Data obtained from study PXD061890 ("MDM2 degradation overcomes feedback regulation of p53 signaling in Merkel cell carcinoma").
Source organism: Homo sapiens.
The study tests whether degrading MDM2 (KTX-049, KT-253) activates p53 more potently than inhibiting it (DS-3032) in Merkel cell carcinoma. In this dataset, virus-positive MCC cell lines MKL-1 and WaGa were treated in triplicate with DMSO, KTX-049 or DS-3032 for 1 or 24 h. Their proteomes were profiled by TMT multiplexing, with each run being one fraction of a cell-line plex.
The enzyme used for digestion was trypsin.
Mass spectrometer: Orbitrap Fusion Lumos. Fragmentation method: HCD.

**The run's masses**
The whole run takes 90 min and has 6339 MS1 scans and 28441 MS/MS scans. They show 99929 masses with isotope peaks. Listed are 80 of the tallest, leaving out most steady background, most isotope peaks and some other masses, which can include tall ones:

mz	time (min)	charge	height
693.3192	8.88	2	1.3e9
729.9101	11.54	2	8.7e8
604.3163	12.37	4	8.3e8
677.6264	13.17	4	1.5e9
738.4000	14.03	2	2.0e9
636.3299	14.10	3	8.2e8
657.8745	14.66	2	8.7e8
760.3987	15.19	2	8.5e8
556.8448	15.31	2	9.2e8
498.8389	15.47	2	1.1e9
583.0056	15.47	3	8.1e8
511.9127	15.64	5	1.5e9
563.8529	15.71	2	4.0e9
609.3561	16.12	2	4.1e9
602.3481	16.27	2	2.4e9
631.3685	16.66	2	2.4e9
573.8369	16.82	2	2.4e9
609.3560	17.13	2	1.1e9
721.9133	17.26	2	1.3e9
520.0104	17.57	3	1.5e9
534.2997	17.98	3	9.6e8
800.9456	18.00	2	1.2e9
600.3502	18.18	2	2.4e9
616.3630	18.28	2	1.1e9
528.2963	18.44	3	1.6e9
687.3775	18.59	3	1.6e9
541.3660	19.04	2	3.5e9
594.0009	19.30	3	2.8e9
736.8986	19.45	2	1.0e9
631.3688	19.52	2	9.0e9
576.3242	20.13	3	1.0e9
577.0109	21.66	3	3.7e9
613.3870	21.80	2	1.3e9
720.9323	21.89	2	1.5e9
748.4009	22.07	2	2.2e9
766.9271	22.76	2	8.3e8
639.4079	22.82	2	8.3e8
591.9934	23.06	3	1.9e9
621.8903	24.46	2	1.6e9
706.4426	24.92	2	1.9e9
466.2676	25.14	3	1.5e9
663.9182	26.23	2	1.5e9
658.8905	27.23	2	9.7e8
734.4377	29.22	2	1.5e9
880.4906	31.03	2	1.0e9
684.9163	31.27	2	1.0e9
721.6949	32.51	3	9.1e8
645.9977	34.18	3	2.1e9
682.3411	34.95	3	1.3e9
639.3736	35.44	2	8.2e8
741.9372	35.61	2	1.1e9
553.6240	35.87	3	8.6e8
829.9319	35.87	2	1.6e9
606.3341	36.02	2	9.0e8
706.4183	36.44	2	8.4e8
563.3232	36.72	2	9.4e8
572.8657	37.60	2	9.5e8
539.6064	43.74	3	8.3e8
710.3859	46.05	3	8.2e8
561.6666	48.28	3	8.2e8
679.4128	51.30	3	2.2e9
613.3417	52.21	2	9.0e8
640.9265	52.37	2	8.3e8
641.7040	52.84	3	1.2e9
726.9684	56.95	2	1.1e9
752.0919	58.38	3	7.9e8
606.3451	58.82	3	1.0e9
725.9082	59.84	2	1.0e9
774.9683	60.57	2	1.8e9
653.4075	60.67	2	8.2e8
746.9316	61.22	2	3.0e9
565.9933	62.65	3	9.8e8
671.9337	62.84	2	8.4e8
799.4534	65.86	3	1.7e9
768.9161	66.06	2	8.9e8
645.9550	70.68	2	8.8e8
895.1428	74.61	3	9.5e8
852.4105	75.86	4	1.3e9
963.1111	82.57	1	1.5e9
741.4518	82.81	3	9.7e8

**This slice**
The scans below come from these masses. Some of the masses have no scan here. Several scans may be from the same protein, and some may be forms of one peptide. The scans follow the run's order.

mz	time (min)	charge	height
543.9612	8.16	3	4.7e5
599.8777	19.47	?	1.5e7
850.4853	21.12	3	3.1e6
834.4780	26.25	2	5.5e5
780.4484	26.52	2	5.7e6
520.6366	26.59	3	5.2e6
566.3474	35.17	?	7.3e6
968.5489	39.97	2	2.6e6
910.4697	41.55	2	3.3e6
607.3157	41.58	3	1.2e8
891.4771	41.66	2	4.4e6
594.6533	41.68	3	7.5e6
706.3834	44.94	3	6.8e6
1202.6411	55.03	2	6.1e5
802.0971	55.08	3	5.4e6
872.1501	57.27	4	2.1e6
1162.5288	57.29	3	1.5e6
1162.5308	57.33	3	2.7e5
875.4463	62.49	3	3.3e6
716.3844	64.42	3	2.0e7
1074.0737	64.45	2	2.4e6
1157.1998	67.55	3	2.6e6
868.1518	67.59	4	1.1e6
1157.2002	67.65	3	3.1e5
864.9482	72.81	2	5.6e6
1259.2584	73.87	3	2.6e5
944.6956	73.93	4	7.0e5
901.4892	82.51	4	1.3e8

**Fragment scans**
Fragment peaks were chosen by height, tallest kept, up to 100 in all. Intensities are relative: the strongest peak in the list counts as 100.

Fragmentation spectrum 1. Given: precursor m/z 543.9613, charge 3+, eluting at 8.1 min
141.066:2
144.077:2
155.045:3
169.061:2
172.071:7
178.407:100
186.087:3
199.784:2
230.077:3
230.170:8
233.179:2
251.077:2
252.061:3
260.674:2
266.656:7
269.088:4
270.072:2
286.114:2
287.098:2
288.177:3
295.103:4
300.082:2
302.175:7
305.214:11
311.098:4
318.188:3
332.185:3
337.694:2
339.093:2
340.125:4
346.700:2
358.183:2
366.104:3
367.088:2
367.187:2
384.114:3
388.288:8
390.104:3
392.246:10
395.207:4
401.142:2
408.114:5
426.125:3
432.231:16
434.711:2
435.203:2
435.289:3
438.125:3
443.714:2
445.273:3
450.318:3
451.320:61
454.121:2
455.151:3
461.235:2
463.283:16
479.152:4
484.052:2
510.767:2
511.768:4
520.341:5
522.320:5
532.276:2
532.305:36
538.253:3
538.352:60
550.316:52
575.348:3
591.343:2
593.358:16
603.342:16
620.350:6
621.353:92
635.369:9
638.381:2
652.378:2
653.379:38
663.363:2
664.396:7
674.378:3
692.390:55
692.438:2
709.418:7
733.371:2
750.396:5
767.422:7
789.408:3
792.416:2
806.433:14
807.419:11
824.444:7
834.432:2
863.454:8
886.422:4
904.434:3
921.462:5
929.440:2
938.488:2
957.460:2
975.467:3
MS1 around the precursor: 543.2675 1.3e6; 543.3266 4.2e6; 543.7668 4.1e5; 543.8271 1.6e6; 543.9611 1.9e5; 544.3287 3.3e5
Interpretation: [TMTpro]-SASAANGNDSK[TMTpro] - 0.99
Assignments: 144.077 is NG-CO internal, 172.071 is NG internal, 186.087 is AN internal, 230.077 is ND internal, 260.674 is y2-H2O 2+, 286.114 is NGN internal, 287.098 is GND internal, 305.214 is tag ion, 318.188 is y3-H2O 2+, 392.246 is b1, 401.142 is NGND internal, 435.289 is a2, 445.273 is b2-H2O, 451.320 is y1, 461.235 is y6-NH3 2+, 463.283 is b2, 520.341 is y2-H2O, 522.320 is a3, 532.276 is y8-NH3 2+, 532.305 is b3-H2O, 538.352 is y2, 550.316 is b3, 593.358 is a4, 603.342 is b4-H2O, 621.353 is b4, 635.369 is y3-H2O, 653.379 is y3, 664.396 is a5, 674.378 is b5-H2O, 692.390 is b5, 750.396 is y4-NH3, 767.422 is y4, 789.408 is b6-NH3, 806.433 is b6, 807.419 is y5-NH3, 824.444 is y5, 863.454 is b7, 921.462 is y6-NH3, 938.488 is y6

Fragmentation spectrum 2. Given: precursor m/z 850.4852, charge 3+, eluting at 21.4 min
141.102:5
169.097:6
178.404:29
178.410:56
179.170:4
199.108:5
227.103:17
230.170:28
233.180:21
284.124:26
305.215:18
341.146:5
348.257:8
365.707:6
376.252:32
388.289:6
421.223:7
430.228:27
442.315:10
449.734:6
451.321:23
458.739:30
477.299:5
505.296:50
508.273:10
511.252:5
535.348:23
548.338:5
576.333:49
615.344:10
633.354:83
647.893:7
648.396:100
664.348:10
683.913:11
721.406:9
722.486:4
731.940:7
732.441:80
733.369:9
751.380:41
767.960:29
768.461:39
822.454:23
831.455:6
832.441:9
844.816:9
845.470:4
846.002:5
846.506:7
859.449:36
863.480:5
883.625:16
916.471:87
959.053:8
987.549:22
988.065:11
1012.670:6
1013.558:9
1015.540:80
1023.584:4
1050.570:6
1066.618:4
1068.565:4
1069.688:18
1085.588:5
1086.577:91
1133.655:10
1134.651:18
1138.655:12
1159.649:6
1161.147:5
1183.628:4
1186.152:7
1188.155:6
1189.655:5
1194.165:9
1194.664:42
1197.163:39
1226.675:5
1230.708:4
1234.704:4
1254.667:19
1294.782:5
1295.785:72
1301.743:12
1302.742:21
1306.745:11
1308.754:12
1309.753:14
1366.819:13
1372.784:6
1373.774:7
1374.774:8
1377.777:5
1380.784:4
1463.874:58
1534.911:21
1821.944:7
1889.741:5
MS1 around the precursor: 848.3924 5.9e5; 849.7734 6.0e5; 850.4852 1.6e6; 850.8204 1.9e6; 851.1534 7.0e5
Interpretation: [TMTpro]-AEAGPEGVAPAPEGEK[TMTpro]K[TMTpro] - 0.99
Assignments: 141.102 is AP-CO internal, 169.097 is AP internal, 199.108 is PE-CO internal, 227.103 is PE internal, 284.124 is GPE internal, 305.215 is tag ion, 341.146 is GPEG internal, 348.257 is a1, 376.252 is b1, 442.315 is y2 2+, 451.321 is y1, 477.299 is a2, 505.296 is b2, 535.348 is y4 2+, 548.338 is a3, 576.333 is b3, 615.344 is b4-H2O, 633.354 is b4, 648.396 is y6 2+, 683.913 is y7 2+, 732.441 is y8 2+, 767.960 is y9 2+, 768.461 is y9 2+ M+1, 831.455 is a6, 844.816 is precursor-NH3 3+, 845.470 is PEGEK[TMTpro] internal, 846.002 is y11 2+, 846.506 is y11 2+ M+1, 859.449 is b6, 883.625 is y2, 916.471 is b7, 959.053 is y13 2+, 987.549 is a8, 1012.670 is y3, 1015.540 is b8, 1068.565 is b9-H2O, 1069.688 is y4, 1086.577 is b9, 1183.628 is b10, 1226.675 is a11, 1254.667 is b11, 1295.785 is y6, 1366.819 is y7, 1463.874 is y8, 1534.911 is y9

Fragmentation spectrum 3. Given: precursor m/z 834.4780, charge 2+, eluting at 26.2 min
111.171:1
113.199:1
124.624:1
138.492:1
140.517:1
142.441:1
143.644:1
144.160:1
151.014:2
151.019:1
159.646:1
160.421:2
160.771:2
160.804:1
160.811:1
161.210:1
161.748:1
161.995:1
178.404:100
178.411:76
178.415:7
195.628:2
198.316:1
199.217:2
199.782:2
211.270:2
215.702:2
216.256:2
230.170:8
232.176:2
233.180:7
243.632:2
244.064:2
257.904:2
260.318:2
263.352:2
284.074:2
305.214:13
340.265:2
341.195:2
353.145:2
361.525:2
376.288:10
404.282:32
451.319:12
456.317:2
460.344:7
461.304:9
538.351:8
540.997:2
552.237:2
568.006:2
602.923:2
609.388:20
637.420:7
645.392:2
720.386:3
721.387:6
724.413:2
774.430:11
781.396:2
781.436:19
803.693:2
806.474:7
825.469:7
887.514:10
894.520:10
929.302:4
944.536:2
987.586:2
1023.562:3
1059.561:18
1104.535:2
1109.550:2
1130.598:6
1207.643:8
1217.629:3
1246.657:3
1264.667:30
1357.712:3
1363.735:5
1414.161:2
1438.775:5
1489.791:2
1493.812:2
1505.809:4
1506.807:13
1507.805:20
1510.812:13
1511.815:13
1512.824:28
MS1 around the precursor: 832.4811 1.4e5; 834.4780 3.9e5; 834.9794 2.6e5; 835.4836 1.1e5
Interpretation: [TMTpro]-VGPSEIGDASK[TMTpro] - 0.99
Assignments: 305.214 is tag ion, 376.288 is a1, 404.282 is b1, 451.319 is y1, 461.304 is b2, 538.351 is y2, 609.388 is y3, 645.392 is b4, 724.413 is y4, 774.430 is b5, 781.436 is y5, 825.469 is precursor-H2O 2+, 887.514 is b6, 894.520 is y6, 944.536 is b7, 1023.562 is y7, 1059.561 is b8, 1130.598 is b9, 1207.643 is y9, 1217.629 is b10, 1246.657 is y10-H2O, 1264.667 is y10

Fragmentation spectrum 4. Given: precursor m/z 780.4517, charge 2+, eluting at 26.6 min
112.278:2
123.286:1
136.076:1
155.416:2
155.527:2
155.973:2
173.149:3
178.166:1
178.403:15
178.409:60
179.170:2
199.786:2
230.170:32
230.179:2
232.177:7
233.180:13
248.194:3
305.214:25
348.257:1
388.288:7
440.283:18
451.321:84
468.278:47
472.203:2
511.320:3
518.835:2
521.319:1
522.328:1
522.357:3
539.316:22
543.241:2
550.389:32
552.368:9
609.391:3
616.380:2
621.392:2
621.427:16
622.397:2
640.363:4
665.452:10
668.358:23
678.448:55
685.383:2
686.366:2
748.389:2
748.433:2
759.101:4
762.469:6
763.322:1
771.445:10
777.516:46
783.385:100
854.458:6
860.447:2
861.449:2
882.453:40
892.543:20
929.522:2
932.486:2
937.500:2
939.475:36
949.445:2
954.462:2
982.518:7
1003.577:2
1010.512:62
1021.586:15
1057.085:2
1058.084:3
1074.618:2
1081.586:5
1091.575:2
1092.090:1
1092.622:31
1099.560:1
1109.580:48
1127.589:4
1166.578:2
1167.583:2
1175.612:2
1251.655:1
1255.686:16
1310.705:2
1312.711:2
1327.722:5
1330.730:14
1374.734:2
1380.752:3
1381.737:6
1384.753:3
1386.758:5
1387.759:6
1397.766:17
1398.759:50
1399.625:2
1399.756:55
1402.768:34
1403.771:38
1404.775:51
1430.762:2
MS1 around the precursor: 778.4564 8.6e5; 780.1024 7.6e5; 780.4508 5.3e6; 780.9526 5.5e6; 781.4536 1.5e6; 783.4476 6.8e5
Interpretation: [TMTpro]-YAEDVGAVK[TMTpro] - 0.99
Assignments: 136.076 is imm. Y, 305.214 is tag ion, 440.283 is a1, 451.321 is y1, 468.278 is b1, 511.320 is a2, 539.316 is b2, 550.389 is y2, 621.427 is y3, 640.363 is a3, 668.358 is b3, 678.448 is y4, 771.445 is precursor-H2O 2+, 777.516 is y5, 783.385 is b4, 854.458 is a5, 882.453 is b5, 892.543 is y6, 939.475 is b6, 982.518 is a7, 1003.577 is y7-H2O, 1010.512 is b7, 1021.586 is y7, 1074.618 is y8-H2O, 1081.586 is a8, 1091.575 is b8-H2O, 1092.622 is y8, 1109.580 is b8

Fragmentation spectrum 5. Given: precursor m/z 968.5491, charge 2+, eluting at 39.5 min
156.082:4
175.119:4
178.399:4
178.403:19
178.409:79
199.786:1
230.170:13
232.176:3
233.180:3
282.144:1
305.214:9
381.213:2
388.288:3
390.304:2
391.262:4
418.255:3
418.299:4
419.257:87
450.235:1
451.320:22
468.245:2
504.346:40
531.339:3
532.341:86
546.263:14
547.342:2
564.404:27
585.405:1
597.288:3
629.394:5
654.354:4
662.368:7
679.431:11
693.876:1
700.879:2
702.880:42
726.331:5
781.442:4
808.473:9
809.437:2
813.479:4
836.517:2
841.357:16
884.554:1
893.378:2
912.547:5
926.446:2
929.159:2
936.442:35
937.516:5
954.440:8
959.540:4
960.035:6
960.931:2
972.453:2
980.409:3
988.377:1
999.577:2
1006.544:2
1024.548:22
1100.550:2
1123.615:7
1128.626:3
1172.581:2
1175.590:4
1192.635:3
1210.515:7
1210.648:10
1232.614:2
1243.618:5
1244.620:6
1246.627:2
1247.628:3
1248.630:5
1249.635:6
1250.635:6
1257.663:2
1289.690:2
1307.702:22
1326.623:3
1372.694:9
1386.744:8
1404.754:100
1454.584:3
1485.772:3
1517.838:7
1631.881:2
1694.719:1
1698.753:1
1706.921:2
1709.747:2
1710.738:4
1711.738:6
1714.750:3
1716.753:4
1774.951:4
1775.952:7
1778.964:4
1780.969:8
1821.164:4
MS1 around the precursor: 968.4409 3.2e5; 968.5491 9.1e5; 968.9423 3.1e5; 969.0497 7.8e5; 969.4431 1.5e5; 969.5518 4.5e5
Interpretation: [TMTpro]-NIPPSVSEEDLK[TMTpro] - 0.99
Assignments: 282.144 is PPS internal, 305.214 is tag ion, 381.213 is PPSV internal, 391.262 is a1, 419.257 is b1, 451.320 is y1, 468.245 is PPSVS internal, 504.346 is a2, 532.341 is b2, 564.404 is y2, 597.288 is PPSVSE internal, 629.394 is b3, 654.354 is y9 2+, 679.431 is y3, 693.876 is y10-H2O 2+, 702.880 is y10 2+, 808.473 is y4, 813.479 is b5, 884.554 is a6, 912.547 is b6, 937.516 is y5, 959.540 is precursor-H2O 2+, 960.035 is precursor-NH3 2+, 999.577 is b7, 1006.544 is y6-H2O, 1024.548 is y6, 1123.615 is y7, 1128.626 is b8, 1192.635 is y8-H2O, 1210.648 is y8, 1257.663 is b9, 1289.690 is y9-H2O, 1307.702 is y9, 1372.694 is b10, 1386.744 is y10-H2O, 1404.754 is y10, 1485.772 is b11, 1517.838 is y11

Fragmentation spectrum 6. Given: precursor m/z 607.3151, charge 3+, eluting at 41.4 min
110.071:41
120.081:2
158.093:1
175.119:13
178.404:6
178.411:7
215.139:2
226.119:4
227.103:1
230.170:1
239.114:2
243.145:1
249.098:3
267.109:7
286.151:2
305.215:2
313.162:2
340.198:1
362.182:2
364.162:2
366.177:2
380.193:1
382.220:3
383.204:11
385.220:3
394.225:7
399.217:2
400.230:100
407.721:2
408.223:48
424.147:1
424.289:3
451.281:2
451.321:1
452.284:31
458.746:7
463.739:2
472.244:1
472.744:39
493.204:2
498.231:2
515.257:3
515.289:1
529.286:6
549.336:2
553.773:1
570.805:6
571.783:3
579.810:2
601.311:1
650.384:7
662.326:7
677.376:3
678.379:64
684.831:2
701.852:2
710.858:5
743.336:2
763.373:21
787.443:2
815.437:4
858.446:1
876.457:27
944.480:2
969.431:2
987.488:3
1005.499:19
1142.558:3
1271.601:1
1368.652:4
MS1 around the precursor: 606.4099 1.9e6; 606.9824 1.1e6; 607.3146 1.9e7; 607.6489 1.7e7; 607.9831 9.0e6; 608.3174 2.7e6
Interpretation: [TMTpro]-FPEHELTFDPQR - 0.99
Assignments: 110.071 is imm. H, 120.081 is imm. F, 158.093 is y1-NH3, 175.119 is y1, 215.139 is LT internal, 226.119 is PQ internal, 227.103 is PE internal, 239.114 is EH-CO internal, 249.098 is EH-H2O internal, 267.109 is EH internal, 286.151 is y2-NH3, 305.215 is tag ion, 362.182 is HEL-H2O internal, 364.162 is PEH internal, 380.193 is HEL internal, 382.220 is y3-H2O, 383.204 is y3-NH3, 399.217 is b4-H2O 2+, 400.230 is y3, 408.223 is b4 2+, 424.289 is a1, 452.284 is b1, 463.739 is b5-H2O 2+, 472.744 is b5 2+, 493.204 is PEHE internal, 498.231 is y4-NH3, 515.257 is y4, 529.286 is b6 2+, 549.336 is b2, 570.805 is b7-H2O 2+, 571.783 is y9 2+, 579.810 is b7 2+, 601.311 is precursor-H2O 3+, 650.384 is a3, 662.326 is y5, 678.379 is b3, 684.831 is y11 2+, 701.852 is b9-H2O 2+, 710.858 is b9 2+, 763.373 is y6, 787.443 is a4, 815.437 is b4, 858.446 is y7-H2O, 876.457 is y7, 944.480 is b5, 987.488 is y8-H2O, 1005.499 is y8, 1142.558 is y9, 1271.601 is y10, 1368.652 is y11

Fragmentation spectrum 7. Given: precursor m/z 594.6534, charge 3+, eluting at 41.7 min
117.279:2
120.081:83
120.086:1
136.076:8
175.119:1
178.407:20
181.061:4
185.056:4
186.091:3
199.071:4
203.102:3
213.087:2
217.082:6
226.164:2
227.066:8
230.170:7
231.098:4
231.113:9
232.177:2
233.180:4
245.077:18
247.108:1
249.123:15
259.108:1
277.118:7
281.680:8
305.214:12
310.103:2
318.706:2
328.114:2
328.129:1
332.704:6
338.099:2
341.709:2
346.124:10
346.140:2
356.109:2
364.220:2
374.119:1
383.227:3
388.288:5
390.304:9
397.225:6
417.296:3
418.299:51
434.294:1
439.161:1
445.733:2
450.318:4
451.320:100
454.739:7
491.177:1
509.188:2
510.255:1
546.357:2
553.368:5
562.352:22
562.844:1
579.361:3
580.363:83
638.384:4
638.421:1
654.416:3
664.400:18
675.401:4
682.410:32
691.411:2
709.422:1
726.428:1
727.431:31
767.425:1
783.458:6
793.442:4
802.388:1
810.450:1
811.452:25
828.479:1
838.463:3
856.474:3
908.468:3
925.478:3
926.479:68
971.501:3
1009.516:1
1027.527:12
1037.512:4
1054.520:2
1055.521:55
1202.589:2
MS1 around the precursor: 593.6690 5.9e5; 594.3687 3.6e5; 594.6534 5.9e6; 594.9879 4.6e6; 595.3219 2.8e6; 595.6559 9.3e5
Interpretation: [TMTpro]-LYTEDEFEK[TMTpro] - 0.99
Assignments: 120.081 is imm. F, 136.076 is imm. Y, 203.102 is TE-CO internal, 213.087 is TE-H2O internal, 217.082 is ED-CO internal, 226.164 is y1 2+, 227.066 is ED-H2O internal, 231.098 is TE internal, 245.077 is ED internal, 249.123 is EF-CO internal, 259.108 is EF-H2O internal, 277.118 is EF internal, 281.680 is y2-H2O 2+, 305.214 is tag ion, 328.114 is TED-H2O internal, 346.124 is TED internal, 356.109 is EDE-H2O internal, 364.220 is y3 2+, 374.119 is EDE internal, 390.304 is a1, 418.299 is b1, 434.294 is y1-NH3, 451.320 is y1, 509.188 is YTED internal, 553.368 is a2, 562.352 is y2-H2O, 580.363 is y2, 654.416 is a3, 664.400 is b3-H2O, 682.410 is b3, 709.422 is y3-H2O, 727.431 is y3, 783.458 is a4, 793.442 is b4-H2O, 811.452 is b4, 838.463 is y4-H2O, 856.474 is y4, 908.468 is b5-H2O, 926.479 is b5, 971.501 is y5, 1027.527 is a6, 1037.512 is b6-H2O, 1055.521 is b6, 1202.589 is b7

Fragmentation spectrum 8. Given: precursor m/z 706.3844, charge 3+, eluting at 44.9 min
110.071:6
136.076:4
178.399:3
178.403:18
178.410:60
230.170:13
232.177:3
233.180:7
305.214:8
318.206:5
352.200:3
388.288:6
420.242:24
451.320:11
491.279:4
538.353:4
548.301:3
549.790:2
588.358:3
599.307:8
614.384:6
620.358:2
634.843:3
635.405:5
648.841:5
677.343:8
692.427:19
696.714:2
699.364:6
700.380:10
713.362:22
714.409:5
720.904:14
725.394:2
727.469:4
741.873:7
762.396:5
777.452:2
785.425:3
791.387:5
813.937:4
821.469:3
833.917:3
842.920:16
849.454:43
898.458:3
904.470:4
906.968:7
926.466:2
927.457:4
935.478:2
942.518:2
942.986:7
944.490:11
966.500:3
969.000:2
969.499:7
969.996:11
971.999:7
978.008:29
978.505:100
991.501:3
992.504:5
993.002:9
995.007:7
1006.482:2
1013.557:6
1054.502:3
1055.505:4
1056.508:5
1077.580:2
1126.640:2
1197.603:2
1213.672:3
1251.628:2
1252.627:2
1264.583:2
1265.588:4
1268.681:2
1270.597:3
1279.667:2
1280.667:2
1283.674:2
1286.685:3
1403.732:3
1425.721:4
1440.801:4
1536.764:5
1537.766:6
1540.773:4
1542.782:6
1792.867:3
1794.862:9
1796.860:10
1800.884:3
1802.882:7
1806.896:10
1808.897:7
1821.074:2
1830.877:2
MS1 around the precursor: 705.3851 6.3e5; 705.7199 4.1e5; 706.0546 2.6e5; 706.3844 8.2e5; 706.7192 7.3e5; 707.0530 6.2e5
Interpretation: [TMTpro]-DAGEGGLSLAVEGPSK[TMTpro] with a sodium ion in place of a proton (+21.982 Da); the site is not settled - 0.90
Assignments: 305.214 is tag ion, 318.206 is y3 2+, 420.242 is b1, 451.320 is y1, 491.279 is b2, 538.353 is y2, 548.301 is b3, 635.405 is y3, 677.343 is b4, 692.427 is y4, 700.380 is precursor-H2O 3+, 720.904 is y12 2+, 785.425 is y13 2+, 791.387 is b6, 813.937 is y14 2+, 849.454 is y15 2+, 904.470 is b7, 942.518 is y6, 991.501 is b8, 1013.557 is y7, 1126.640 is y8, 1213.672 is y9, 1425.721 is b12, 1440.801 is y12

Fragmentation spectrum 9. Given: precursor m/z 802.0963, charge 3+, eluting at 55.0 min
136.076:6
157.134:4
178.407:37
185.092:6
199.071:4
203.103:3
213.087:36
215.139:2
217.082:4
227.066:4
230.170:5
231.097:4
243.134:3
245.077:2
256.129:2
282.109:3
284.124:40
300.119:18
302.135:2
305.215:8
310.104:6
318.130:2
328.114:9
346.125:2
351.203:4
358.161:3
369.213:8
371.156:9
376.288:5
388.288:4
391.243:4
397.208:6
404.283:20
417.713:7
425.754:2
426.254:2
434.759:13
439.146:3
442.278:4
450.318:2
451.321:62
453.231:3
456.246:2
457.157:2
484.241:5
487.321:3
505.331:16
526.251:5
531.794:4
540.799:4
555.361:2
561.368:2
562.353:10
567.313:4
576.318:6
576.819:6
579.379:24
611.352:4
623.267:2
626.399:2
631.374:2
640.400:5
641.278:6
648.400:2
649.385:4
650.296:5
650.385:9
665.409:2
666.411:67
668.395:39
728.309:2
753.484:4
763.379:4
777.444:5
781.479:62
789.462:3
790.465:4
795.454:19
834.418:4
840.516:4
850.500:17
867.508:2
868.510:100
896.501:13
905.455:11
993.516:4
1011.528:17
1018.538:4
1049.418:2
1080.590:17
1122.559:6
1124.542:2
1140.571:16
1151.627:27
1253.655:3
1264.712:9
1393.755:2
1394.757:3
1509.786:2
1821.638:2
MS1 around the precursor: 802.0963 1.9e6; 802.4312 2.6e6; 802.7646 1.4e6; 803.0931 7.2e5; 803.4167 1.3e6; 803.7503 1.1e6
Interpretation: [TMTpro]-VTYLSPDAIEDTESQK[TMTpro] - 0.99
Assignments: 136.076 is imm. Y, 185.092 is SP internal, 199.071 is DT-H2O internal, 203.103 is TE-CO internal, 213.087 is PD internal, 215.139 is IE-CO internal, 217.082 is DT internal, 227.066 is ED-H2O internal, 231.097 is TE internal, 243.134 is IE internal, 245.077 is ED internal, 282.109 is SPD-H2O internal, 284.124 is PDA internal, 300.119 is SPD internal, 305.215 is tag ion, 318.130 is TES internal, 328.114 is EDT-H2O internal, 346.125 is EDT internal, 358.161 is IED internal, 371.156 is SPDA internal, 376.288 is a1, 397.208 is PDAI internal, 404.283 is b1, 451.321 is y1, 487.321 is b2-H2O, 505.331 is b2, 526.251 is PDAIE internal, 561.368 is y2-H2O, 562.353 is y2-NH3, 579.379 is y2, 640.400 is a3, 641.278 is PDAIED internal, 648.400 is y3-H2O, 649.385 is y3-NH3, 650.385 is b3-H2O, 666.411 is y3, 668.395 is b3, 753.484 is a4, 777.444 is y4-H2O, 781.479 is b4, 795.454 is y4, 840.516 is a5, 850.500 is b5-H2O, 868.510 is b5, 896.501 is y5, 993.516 is y6-H2O, 1011.528 is y6, 1080.590 is b7, 1122.559 is y7-H2O, 1140.571 is y7, 1151.627 is b8, 1253.655 is y8, 1264.712 is b9, 1393.755 is b10, 1394.757 is b10 M+1

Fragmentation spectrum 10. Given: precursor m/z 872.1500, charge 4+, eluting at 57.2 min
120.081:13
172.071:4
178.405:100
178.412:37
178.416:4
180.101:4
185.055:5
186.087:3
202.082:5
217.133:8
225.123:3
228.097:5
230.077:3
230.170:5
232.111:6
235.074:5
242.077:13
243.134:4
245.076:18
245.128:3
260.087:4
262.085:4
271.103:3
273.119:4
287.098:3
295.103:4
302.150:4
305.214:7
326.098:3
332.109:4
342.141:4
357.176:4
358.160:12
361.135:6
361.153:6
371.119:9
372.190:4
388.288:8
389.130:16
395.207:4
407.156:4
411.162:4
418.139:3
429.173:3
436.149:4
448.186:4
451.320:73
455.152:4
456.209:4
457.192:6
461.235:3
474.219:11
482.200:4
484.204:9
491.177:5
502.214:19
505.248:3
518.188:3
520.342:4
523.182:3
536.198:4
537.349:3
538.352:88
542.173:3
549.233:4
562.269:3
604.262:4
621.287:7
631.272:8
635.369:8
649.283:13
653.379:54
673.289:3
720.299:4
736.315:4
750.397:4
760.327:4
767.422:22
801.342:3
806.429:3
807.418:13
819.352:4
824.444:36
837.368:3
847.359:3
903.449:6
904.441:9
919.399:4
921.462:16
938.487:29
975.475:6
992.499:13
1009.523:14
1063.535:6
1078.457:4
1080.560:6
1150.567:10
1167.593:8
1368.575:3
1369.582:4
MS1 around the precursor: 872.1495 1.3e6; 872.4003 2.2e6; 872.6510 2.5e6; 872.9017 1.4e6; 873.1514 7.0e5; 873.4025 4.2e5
Relative to scan 1, the neutral mass is about 1855.71 Da heavier. Shared peaks include scan 1's y1, y2, y3, y4, y5 and y6.
Interpretation: GSDELFSTC[Carbamidomethyl]VTNGPFIM[Oxidation]SSNSASAANGNDSK[TMTpro] - 0.95
Assignments: 120.081 is imm. F, 172.071 is NG internal, 186.087 is AN internal, 202.082 is SN internal, 217.133 is PF-CO internal, 225.123 is EL-H2O internal, 230.077 is ND internal, 235.074 is M[Oxidation]S internal, 242.077 is b3-H2O, 243.134 is EL internal, 245.076 is DE internal, 245.128 is PF internal, 260.087 is b3, 262.085 is TC[Carbamidomethyl] internal, 273.119 is TNG internal, 287.098 is GND internal, 302.150 is GPF internal, 305.214 is tag ion, 332.109 is SDE internal, 358.160 is DEL internal, 361.135 is a4, 361.153 is TC[Carbamidomethyl]V internal, 371.119 is b4-H2O, 372.190 is VTNG internal, 389.130 is b4, 436.149 is M[Oxidation]SSN internal, 448.186 is STC[Carbamidomethyl]V internal, 451.320 is y1, 461.235 is y6-NH3 2+, 474.219 is a5, 484.204 is b5-H2O, 502.214 is b5, 505.248 is PFIM[Oxidation] internal, 520.342 is y2-H2O, 538.352 is y2, 621.287 is a6, 631.272 is b6-H2O, 635.369 is y3-H2O, 649.283 is b6, 653.379 is y3, 736.315 is b7, 750.397 is y4-NH3, 767.422 is y4, 806.429 is y5-H2O, 807.418 is y5-NH3, 819.352 is b8-H2O, 824.444 is y5, 837.368 is b8, 921.462 is y6-NH3, 938.487 is y6, 992.499 is y7-NH3, 1009.523 is y7, 1063.535 is y8-NH3, 1078.457 is b10-H2O, 1080.560 is y8, 1150.567 is y9-NH3, 1167.593 is y9, 1368.575 is b13, 1369.582 is b13 M+1

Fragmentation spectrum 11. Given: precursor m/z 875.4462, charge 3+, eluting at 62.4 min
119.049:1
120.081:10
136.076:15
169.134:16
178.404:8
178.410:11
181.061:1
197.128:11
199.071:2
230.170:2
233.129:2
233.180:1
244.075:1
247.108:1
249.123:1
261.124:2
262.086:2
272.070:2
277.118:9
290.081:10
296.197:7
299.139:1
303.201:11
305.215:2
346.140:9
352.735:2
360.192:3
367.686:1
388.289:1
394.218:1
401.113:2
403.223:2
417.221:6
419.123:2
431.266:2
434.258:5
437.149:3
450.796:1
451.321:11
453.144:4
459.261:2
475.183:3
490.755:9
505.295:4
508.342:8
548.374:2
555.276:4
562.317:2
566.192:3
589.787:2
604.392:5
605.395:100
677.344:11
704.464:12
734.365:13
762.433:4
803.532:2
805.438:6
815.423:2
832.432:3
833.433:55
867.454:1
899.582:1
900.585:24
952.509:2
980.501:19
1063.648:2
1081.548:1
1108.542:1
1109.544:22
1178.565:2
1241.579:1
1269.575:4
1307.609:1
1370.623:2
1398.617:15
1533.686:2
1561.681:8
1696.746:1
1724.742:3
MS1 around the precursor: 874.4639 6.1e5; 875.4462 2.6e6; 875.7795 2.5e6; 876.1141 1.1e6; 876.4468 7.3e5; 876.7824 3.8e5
Interpretation: [TMTpro]-EAGDGVFEC[Carbamidomethyl]EYYPVVPGK[TMTpro] - 0.99
Assignments: 120.081 is imm. F, 136.076 is imm. Y, 169.134 is PV-CO internal, 197.128 is PV internal, 233.129 is YP-CO internal, 249.123 is FE-CO internal, 261.124 is YP internal, 262.086 is EC[Carbamidomethyl]-CO internal, 272.070 is EC[Carbamidomethyl]-H2O internal, 277.118 is FE internal, 290.081 is EC[Carbamidomethyl] internal, 296.197 is PVV internal, 303.201 is y3 2+, 305.215 is tag ion, 352.735 is y4 2+, 360.192 is YPV internal, 401.113 is EC[Carbamidomethyl]E-H2O internal, 419.123 is EC[Carbamidomethyl]E internal, 434.258 is b1, 437.149 is FEC[Carbamidomethyl] internal, 450.796 is y6 2+, 451.321 is y1, 453.144 is C[Carbamidomethyl]EY internal, 459.261 is YPVV internal, 505.295 is b2, 508.342 is y2, 562.317 is b3, 566.192 is FEC[Carbamidomethyl]E internal, 605.395 is y3, 677.344 is b4, 704.464 is y4, 734.365 is b5, 803.532 is y5, 805.438 is a6, 815.423 is b6-H2O, 833.433 is b6, 900.585 is y6, 952.509 is a7, 980.501 is b7, 1063.648 is y7, 1081.548 is a8, 1109.544 is b8, 1241.579 is a9, 1269.575 is b9, 1370.623 is a10, 1398.617 is b10, 1533.686 is a11, 1561.681 is b11, 1696.746 is a12, 1724.742 is b12

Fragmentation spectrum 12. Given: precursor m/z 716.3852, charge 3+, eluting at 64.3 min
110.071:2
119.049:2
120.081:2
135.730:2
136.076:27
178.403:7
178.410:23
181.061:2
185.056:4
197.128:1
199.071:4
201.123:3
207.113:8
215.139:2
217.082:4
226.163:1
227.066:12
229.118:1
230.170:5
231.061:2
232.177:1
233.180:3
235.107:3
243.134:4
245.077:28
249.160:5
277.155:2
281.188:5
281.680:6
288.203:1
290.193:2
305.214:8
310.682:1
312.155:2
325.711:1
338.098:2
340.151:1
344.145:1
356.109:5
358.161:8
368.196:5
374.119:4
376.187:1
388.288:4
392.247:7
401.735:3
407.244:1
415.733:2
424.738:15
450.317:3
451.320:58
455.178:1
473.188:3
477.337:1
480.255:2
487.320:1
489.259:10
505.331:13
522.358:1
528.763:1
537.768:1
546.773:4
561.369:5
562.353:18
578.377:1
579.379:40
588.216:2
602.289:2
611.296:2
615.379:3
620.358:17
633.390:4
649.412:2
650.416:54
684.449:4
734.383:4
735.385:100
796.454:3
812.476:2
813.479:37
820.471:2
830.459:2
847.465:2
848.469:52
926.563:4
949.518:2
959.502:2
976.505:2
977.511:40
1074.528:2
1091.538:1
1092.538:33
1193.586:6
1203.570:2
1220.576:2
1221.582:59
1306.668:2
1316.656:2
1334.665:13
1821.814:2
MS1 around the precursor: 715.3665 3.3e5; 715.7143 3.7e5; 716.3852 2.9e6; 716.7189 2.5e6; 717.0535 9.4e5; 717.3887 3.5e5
Interpretation: [TMTpro]-SIDDLEDELYAQK[TMTpro] - 0.99
Assignments: 136.076 is imm. Y, 201.123 is ID-CO internal, 207.113 is YA-CO internal, 215.139 is LE-CO internal, 217.082 is ED-CO internal, 226.163 is y1 2+, 227.066 is ED-H2O internal, 229.118 is ID internal, 231.061 is DD internal, 235.107 is YA internal, 243.134 is LE internal, 245.077 is ED internal, 249.160 is LY-CO internal, 277.155 is LY internal, 281.680 is y2-NH3 2+, 290.193 is y2 2+, 305.214 is tag ion, 325.711 is y3 2+, 340.151 is DLE-H2O internal, 344.145 is IDD internal, 356.109 is EDE-H2O internal, 358.161 is DLE internal, 374.119 is EDE internal, 392.247 is b1, 407.244 is y4 2+, 451.320 is y1, 473.188 is DDLE internal, 477.337 is a2, 487.320 is b2-H2O, 505.331 is b2, 561.369 is y2-H2O, 562.353 is y2-NH3, 579.379 is y2, 620.358 is b3, 633.390 is y3-NH3, 650.416 is y3, 735.385 is b4, 796.454 is y4-NH3, 813.479 is y4, 820.471 is a5, 830.459 is b5-H2O, 848.469 is b5, 926.563 is y5, 949.518 is a6, 959.502 is b6-H2O, 977.511 is b6, 1074.528 is b7-H2O, 1092.538 is b7, 1193.586 is a8, 1203.570 is b8-H2O, 1221.582 is b8, 1306.668 is a9, 1316.656 is b9-H2O, 1334.665 is b9

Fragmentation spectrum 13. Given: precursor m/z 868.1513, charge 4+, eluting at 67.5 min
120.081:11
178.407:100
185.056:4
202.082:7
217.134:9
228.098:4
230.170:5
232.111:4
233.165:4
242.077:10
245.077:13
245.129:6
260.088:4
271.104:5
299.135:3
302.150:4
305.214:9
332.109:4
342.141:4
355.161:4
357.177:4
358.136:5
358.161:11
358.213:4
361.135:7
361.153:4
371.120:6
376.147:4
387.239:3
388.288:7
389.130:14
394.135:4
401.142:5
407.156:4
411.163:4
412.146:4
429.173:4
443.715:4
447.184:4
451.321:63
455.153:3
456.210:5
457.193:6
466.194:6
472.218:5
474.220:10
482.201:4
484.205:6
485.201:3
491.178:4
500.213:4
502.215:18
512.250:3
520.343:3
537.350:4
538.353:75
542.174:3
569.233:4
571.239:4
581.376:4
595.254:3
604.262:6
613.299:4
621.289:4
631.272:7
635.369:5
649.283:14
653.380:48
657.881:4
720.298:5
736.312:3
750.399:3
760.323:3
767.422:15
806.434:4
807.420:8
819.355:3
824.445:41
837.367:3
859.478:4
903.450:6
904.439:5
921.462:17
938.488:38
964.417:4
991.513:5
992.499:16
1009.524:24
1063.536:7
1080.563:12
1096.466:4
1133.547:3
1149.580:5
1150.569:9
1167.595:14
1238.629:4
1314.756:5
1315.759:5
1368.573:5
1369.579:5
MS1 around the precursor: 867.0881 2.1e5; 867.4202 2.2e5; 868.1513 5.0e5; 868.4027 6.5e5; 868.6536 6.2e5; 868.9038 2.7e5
Relative to scan 10, the neutral mass is about 15.99 Da lighter. Recurring here: that scan's y2, y3, y4, y5, y6, y7, y8 and y9.
Interpretation: GSDELFSTC[Carbamidomethyl]VTNGPFIMSSNSASAANGNDSK[TMTpro] - 0.99
Assignments: 120.081 is imm. F, 202.082 is SN internal, 217.134 is PF-CO internal, 242.077 is b3-H2O, 245.077 is DE internal, 245.129 is PF internal, 260.088 is b3, 302.150 is GPF internal, 305.214 is tag ion, 332.109 is SDE internal, 358.161 is DEL internal, 358.213 is PFI internal, 361.135 is a4, 361.153 is TC[Carbamidomethyl]V internal, 371.120 is b4-H2O, 376.147 is SSNS internal, 389.130 is b4, 401.142 is NGND internal, 451.321 is y1, 474.220 is a5, 484.205 is b5-H2O, 502.215 is b5, 520.343 is y2-H2O, 538.353 is y2, 621.289 is a6, 631.272 is b6-H2O, 635.369 is y3-H2O, 649.283 is b6, 653.380 is y3, 736.312 is b7, 750.399 is y4-NH3, 767.422 is y4, 806.434 is y5-H2O, 807.420 is y5-NH3, 819.355 is b8-H2O, 824.445 is y5, 837.367 is b8, 921.462 is y6-NH3, 938.488 is y6, 991.513 is y7-H2O, 992.499 is y7-NH3, 1009.524 is y7, 1063.536 is y8-NH3, 1080.563 is y8, 1096.466 is b10, 1149.580 is y9-H2O, 1150.569 is y9-NH3, 1167.595 is y9, 1238.629 is y10, 1368.573 is b13, 1369.579 is b13 M+1

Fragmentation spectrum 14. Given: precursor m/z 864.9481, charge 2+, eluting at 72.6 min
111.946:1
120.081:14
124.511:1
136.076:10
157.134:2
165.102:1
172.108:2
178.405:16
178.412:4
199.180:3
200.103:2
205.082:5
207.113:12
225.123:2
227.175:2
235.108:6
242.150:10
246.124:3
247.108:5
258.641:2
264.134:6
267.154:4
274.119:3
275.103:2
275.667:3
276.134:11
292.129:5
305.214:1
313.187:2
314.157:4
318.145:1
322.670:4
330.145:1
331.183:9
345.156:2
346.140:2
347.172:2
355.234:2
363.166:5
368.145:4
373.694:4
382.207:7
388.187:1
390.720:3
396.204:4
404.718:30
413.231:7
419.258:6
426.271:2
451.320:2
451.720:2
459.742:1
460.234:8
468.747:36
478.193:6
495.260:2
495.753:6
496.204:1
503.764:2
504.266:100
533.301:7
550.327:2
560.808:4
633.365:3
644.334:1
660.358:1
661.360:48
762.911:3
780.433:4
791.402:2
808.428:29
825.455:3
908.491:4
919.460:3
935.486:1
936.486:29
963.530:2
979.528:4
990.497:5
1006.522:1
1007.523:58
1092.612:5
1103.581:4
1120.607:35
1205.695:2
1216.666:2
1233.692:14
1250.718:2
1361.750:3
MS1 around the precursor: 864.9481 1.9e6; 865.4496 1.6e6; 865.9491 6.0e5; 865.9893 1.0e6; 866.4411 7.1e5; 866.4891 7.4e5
Interpretation: [TMTpro]-NNQFQALLQYAD - 0.99
Assignments: 120.081 is imm. F, 136.076 is imm. Y, 172.108 is QA-CO internal, 199.180 is LL-CO internal, 200.103 is QA internal, 205.082 is y2, 207.113 is YA-CO internal, 227.175 is LL internal, 235.108 is YA internal, 242.150 is LQ internal, 264.134 is QY-CO internal, 276.134 is QF internal, 292.129 is QY internal, 305.214 is tag ion, 313.187 is QAL internal, 347.172 is FQA internal, 355.234 is LLQ internal, 363.166 is QYA internal, 368.145 is y3, 419.258 is b1, 426.271 is QALL internal, 478.193 is y4-H2O, 496.204 is y4, 533.301 is b2, 633.365 is a3, 644.334 is b3-NH3, 661.360 is b3, 780.433 is a4, 791.402 is b4-NH3, 808.428 is b4, 908.491 is a5, 919.460 is b5-NH3, 936.486 is b5, 979.528 is a6, 990.497 is b6-NH3, 1007.523 is b6, 1092.612 is a7, 1103.581 is b7-NH3, 1120.607 is b7, 1205.695 is a8, 1216.666 is b8-NH3, 1233.692 is b8, 1361.750 is b9

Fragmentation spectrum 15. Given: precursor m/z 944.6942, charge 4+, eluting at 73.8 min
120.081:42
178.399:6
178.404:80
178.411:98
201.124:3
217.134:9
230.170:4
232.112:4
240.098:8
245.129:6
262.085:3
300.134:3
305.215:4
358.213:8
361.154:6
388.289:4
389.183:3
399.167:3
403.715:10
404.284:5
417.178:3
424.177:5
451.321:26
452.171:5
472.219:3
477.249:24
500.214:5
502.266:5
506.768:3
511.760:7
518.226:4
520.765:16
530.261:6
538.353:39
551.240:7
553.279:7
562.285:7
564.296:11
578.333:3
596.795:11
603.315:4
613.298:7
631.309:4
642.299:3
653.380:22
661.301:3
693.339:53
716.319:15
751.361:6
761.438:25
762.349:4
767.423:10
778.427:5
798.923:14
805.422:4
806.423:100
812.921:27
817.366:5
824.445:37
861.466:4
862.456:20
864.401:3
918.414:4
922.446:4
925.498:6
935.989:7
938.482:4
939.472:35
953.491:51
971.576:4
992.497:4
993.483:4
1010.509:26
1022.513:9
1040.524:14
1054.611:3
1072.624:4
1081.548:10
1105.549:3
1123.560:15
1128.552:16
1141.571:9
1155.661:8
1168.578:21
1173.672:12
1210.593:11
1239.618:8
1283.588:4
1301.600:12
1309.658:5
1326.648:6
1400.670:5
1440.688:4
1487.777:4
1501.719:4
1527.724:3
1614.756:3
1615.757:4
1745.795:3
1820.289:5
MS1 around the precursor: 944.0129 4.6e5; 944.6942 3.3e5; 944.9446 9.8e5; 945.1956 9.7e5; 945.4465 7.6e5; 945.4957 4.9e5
Interpretation: [TMTpro]-GSDELFSTC[Carbamidomethyl]VTNGPFIMSSNSASAAN[Deamidated]GNDSK[TMTpro] isolated at M+1 - 0.90
Assignments: 120.081 is imm. F, 201.124 is VT internal, 217.134 is PF-CO internal, 245.129 is PF internal, 262.085 is TC[Carbamidomethyl] internal, 305.215 is tag ion, 358.213 is PFI internal, 361.154 is TC[Carbamidomethyl]V internal, 451.321 is y1, 538.353 is y2, 564.296 is b3, 653.380 is y3, 693.339 is b4, 767.423 is y4, 778.427 is a5, 806.423 is b5, 824.445 is y5, 864.401 is y15-H2O 2+, 922.446 is y6-NH3, 925.498 is a6, 939.472 is y6, 953.491 is b6, 992.497 is y7-H2O, 993.483 is y7-NH3, 1010.509 is y7, 1022.513 is b7-H2O, 1040.524 is b7, 1081.548 is y8, 1123.560 is b8-H2O, 1141.571 is b8, 1168.578 is y9, 1239.618 is y10, 1283.588 is b9-H2O, 1301.600 is b9, 1326.648 is y11, 1400.670 is b10, 1440.688 is y12, 1501.719 is b11, 1527.724 is y13, 1614.756 is y14, 1615.757 is b12, 1745.795 is y15

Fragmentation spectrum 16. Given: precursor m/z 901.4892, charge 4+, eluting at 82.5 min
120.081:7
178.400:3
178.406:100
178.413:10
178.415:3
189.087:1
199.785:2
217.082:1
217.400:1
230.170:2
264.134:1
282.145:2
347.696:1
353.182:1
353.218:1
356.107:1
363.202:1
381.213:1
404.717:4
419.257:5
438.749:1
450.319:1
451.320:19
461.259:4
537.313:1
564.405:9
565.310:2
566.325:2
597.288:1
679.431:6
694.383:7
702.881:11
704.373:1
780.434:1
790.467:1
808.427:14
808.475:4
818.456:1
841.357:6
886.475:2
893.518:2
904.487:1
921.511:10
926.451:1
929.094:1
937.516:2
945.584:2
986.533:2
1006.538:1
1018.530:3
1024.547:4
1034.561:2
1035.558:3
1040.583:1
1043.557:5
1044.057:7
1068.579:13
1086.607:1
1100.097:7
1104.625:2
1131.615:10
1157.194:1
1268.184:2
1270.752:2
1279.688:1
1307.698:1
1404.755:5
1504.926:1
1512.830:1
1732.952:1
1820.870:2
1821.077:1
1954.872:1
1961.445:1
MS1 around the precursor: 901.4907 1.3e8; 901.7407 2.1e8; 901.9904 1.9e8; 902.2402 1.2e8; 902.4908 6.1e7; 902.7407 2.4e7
Relative to scan 5, this peptide measures about 1666.84 Da heavier. Recurring here: scan 5's y2, y3, y4, y5, y6, y9, y10 and y10 2+.
Interpretation: [TMTpro]-NFQNIFPPSATLHLSNIPPSVSEEDLK[TMTpro] - 0.99
Assignments: 120.081 is imm. F, 189.087 is SE-CO internal, 217.082 is SE internal, 264.134 is PPS-H2O internal, 282.145 is PPS internal, 353.182 is PPSA internal, 381.213 is PPSV internal, 419.257 is b1, 451.320 is y1, 564.405 is y2, 566.325 is b2, 597.288 is PPSVSE internal, 679.431 is y3, 694.383 is b3, 702.881 is y10 2+, 780.434 is a4, 790.467 is y4-H2O, 808.427 is b4, 808.475 is y4, 886.475 is b13 2+, 893.518 is a5, 904.487 is b5-NH3, 921.511 is b5, 937.516 is y5, 986.533 is b15 2+, 1006.538 is y6-H2O, 1024.547 is y6, 1040.583 is a6, 1043.557 is b16 2+, 1044.057 is b16 2+ M+1, 1068.579 is b6, 1100.097 is b17 2+, 1268.184 is y21 2+, 1307.698 is y9, 1404.755 is y10

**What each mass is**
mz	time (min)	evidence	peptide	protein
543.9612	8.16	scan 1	[TMTpro]-SASAANGNDSK[TMTpro]	PTBP1
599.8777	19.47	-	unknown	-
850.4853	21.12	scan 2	[TMTpro]-AEAGPEGVAPAPEGEK[TMTpro]K[TMTpro]	HYOU1
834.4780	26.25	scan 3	[TMTpro]-VGPSEIGDASK[TMTpro]	FLNC
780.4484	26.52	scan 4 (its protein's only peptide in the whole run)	[TMTpro]-YAEDVGAVK[TMTpro]	CWC25 (rests on one peptide)
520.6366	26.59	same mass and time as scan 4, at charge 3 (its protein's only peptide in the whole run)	[TMTpro]-YAEDVGAVK[TMTpro]	CWC25 (rests on one peptide)
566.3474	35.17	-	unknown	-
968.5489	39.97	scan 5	[TMTpro]-NIPPSVSEEDLK[TMTpro]	PTBP1
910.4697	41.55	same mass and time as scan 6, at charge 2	[TMTpro]-FPEHELTFDPQR	HYOU1
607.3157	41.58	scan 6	[TMTpro]-FPEHELTFDPQR	HYOU1
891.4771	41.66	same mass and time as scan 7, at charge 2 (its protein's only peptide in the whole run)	[TMTpro]-LYTEDEFEK[TMTpro]	DHX33 (rests on one peptide)
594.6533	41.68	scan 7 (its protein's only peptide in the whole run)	[TMTpro]-LYTEDEFEK[TMTpro]	DHX33 (rests on one peptide)
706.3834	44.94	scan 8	[TMTpro]-DAGEGGLSLAVEGPSK[TMTpro] with a sodium ion in place of a proton (+21.982 Da) (unlocalised)	FLNC
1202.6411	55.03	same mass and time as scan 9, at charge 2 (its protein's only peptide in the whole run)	[TMTpro]-VTYLSPDAIEDTESQK[TMTpro]	SERGEF (rests on one peptide)
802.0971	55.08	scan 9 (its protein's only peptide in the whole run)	[TMTpro]-VTYLSPDAIEDTESQK[TMTpro]	SERGEF (rests on one peptide)
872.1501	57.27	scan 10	GSDELFSTC[Carbamidomethyl]VTNGPFIM[Oxidation]SSNSASAANGNDSK[TMTpro]	PTBP1
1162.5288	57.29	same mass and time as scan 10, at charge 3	GSDELFSTC[Carbamidomethyl]VTNGPFIM[Oxidation]SSNSASAANGNDSK[TMTpro]	PTBP1
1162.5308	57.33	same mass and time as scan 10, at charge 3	GSDELFSTC[Carbamidomethyl]VTNGPFIM[Oxidation]SSNSASAANGNDSK[TMTpro]	PTBP1
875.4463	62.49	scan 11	[TMTpro]-EAGDGVFEC[Carbamidomethyl]EYYPVVPGK[TMTpro]	FLNC
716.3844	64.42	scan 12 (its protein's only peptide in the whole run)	[TMTpro]-SIDDLEDELYAQK[TMTpro]	TPM1 (rests on one peptide)
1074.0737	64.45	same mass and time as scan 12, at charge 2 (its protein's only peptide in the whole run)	[TMTpro]-SIDDLEDELYAQK[TMTpro]	TPM1 (rests on one peptide)
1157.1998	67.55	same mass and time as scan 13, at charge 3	GSDELFSTC[Carbamidomethyl]VTNGPFIMSSNSASAANGNDSK[TMTpro]	PTBP1
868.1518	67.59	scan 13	GSDELFSTC[Carbamidomethyl]VTNGPFIMSSNSASAANGNDSK[TMTpro]	PTBP1
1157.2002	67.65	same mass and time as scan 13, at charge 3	GSDELFSTC[Carbamidomethyl]VTNGPFIMSSNSASAANGNDSK[TMTpro]	PTBP1
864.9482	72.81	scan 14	[TMTpro]-NNQFQALLQYAD	PTBP1 (or a close relative)
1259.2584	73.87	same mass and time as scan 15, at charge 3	[TMTpro]-GSDELFSTC[Carbamidomethyl]VTNGPFIMSSNSASAAN[Deamidated]GNDSK[TMTpro] isolated at M+1	PTBP1
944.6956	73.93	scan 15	[TMTpro]-GSDELFSTC[Carbamidomethyl]VTNGPFIMSSNSASAAN[Deamidated]GNDSK[TMTpro] isolated at M+1	PTBP1
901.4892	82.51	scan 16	[TMTpro]-NFQNIFPPSATLHLSNIPPSVSEEDLK[TMTpro]	PTBP1

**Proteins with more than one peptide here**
- Scans 1, 5, 10, 13, 14, 15 and 16: 5 peptides of Polypyrimidine tract-binding protein 1 (PTBP1, P26599). These scans cover residues 15-45, 219-230 and 471-497 of its 557 residues. 1 of the peptides could also come from a close relative.
- Scans 2 and 6: 2 peptides of Hypoxia up-regulated protein 1 (HYOU1, Q9Y4L1). These scans cover residues 120-131 and 670-686 of its 999 residues.
- Scans 3, 8 and 11: 3 peptides of Filamin-C (FLNC, Q14315). These scans cover residues 527-544, 1886-1901 and 2033-2043 of its 2725 residues.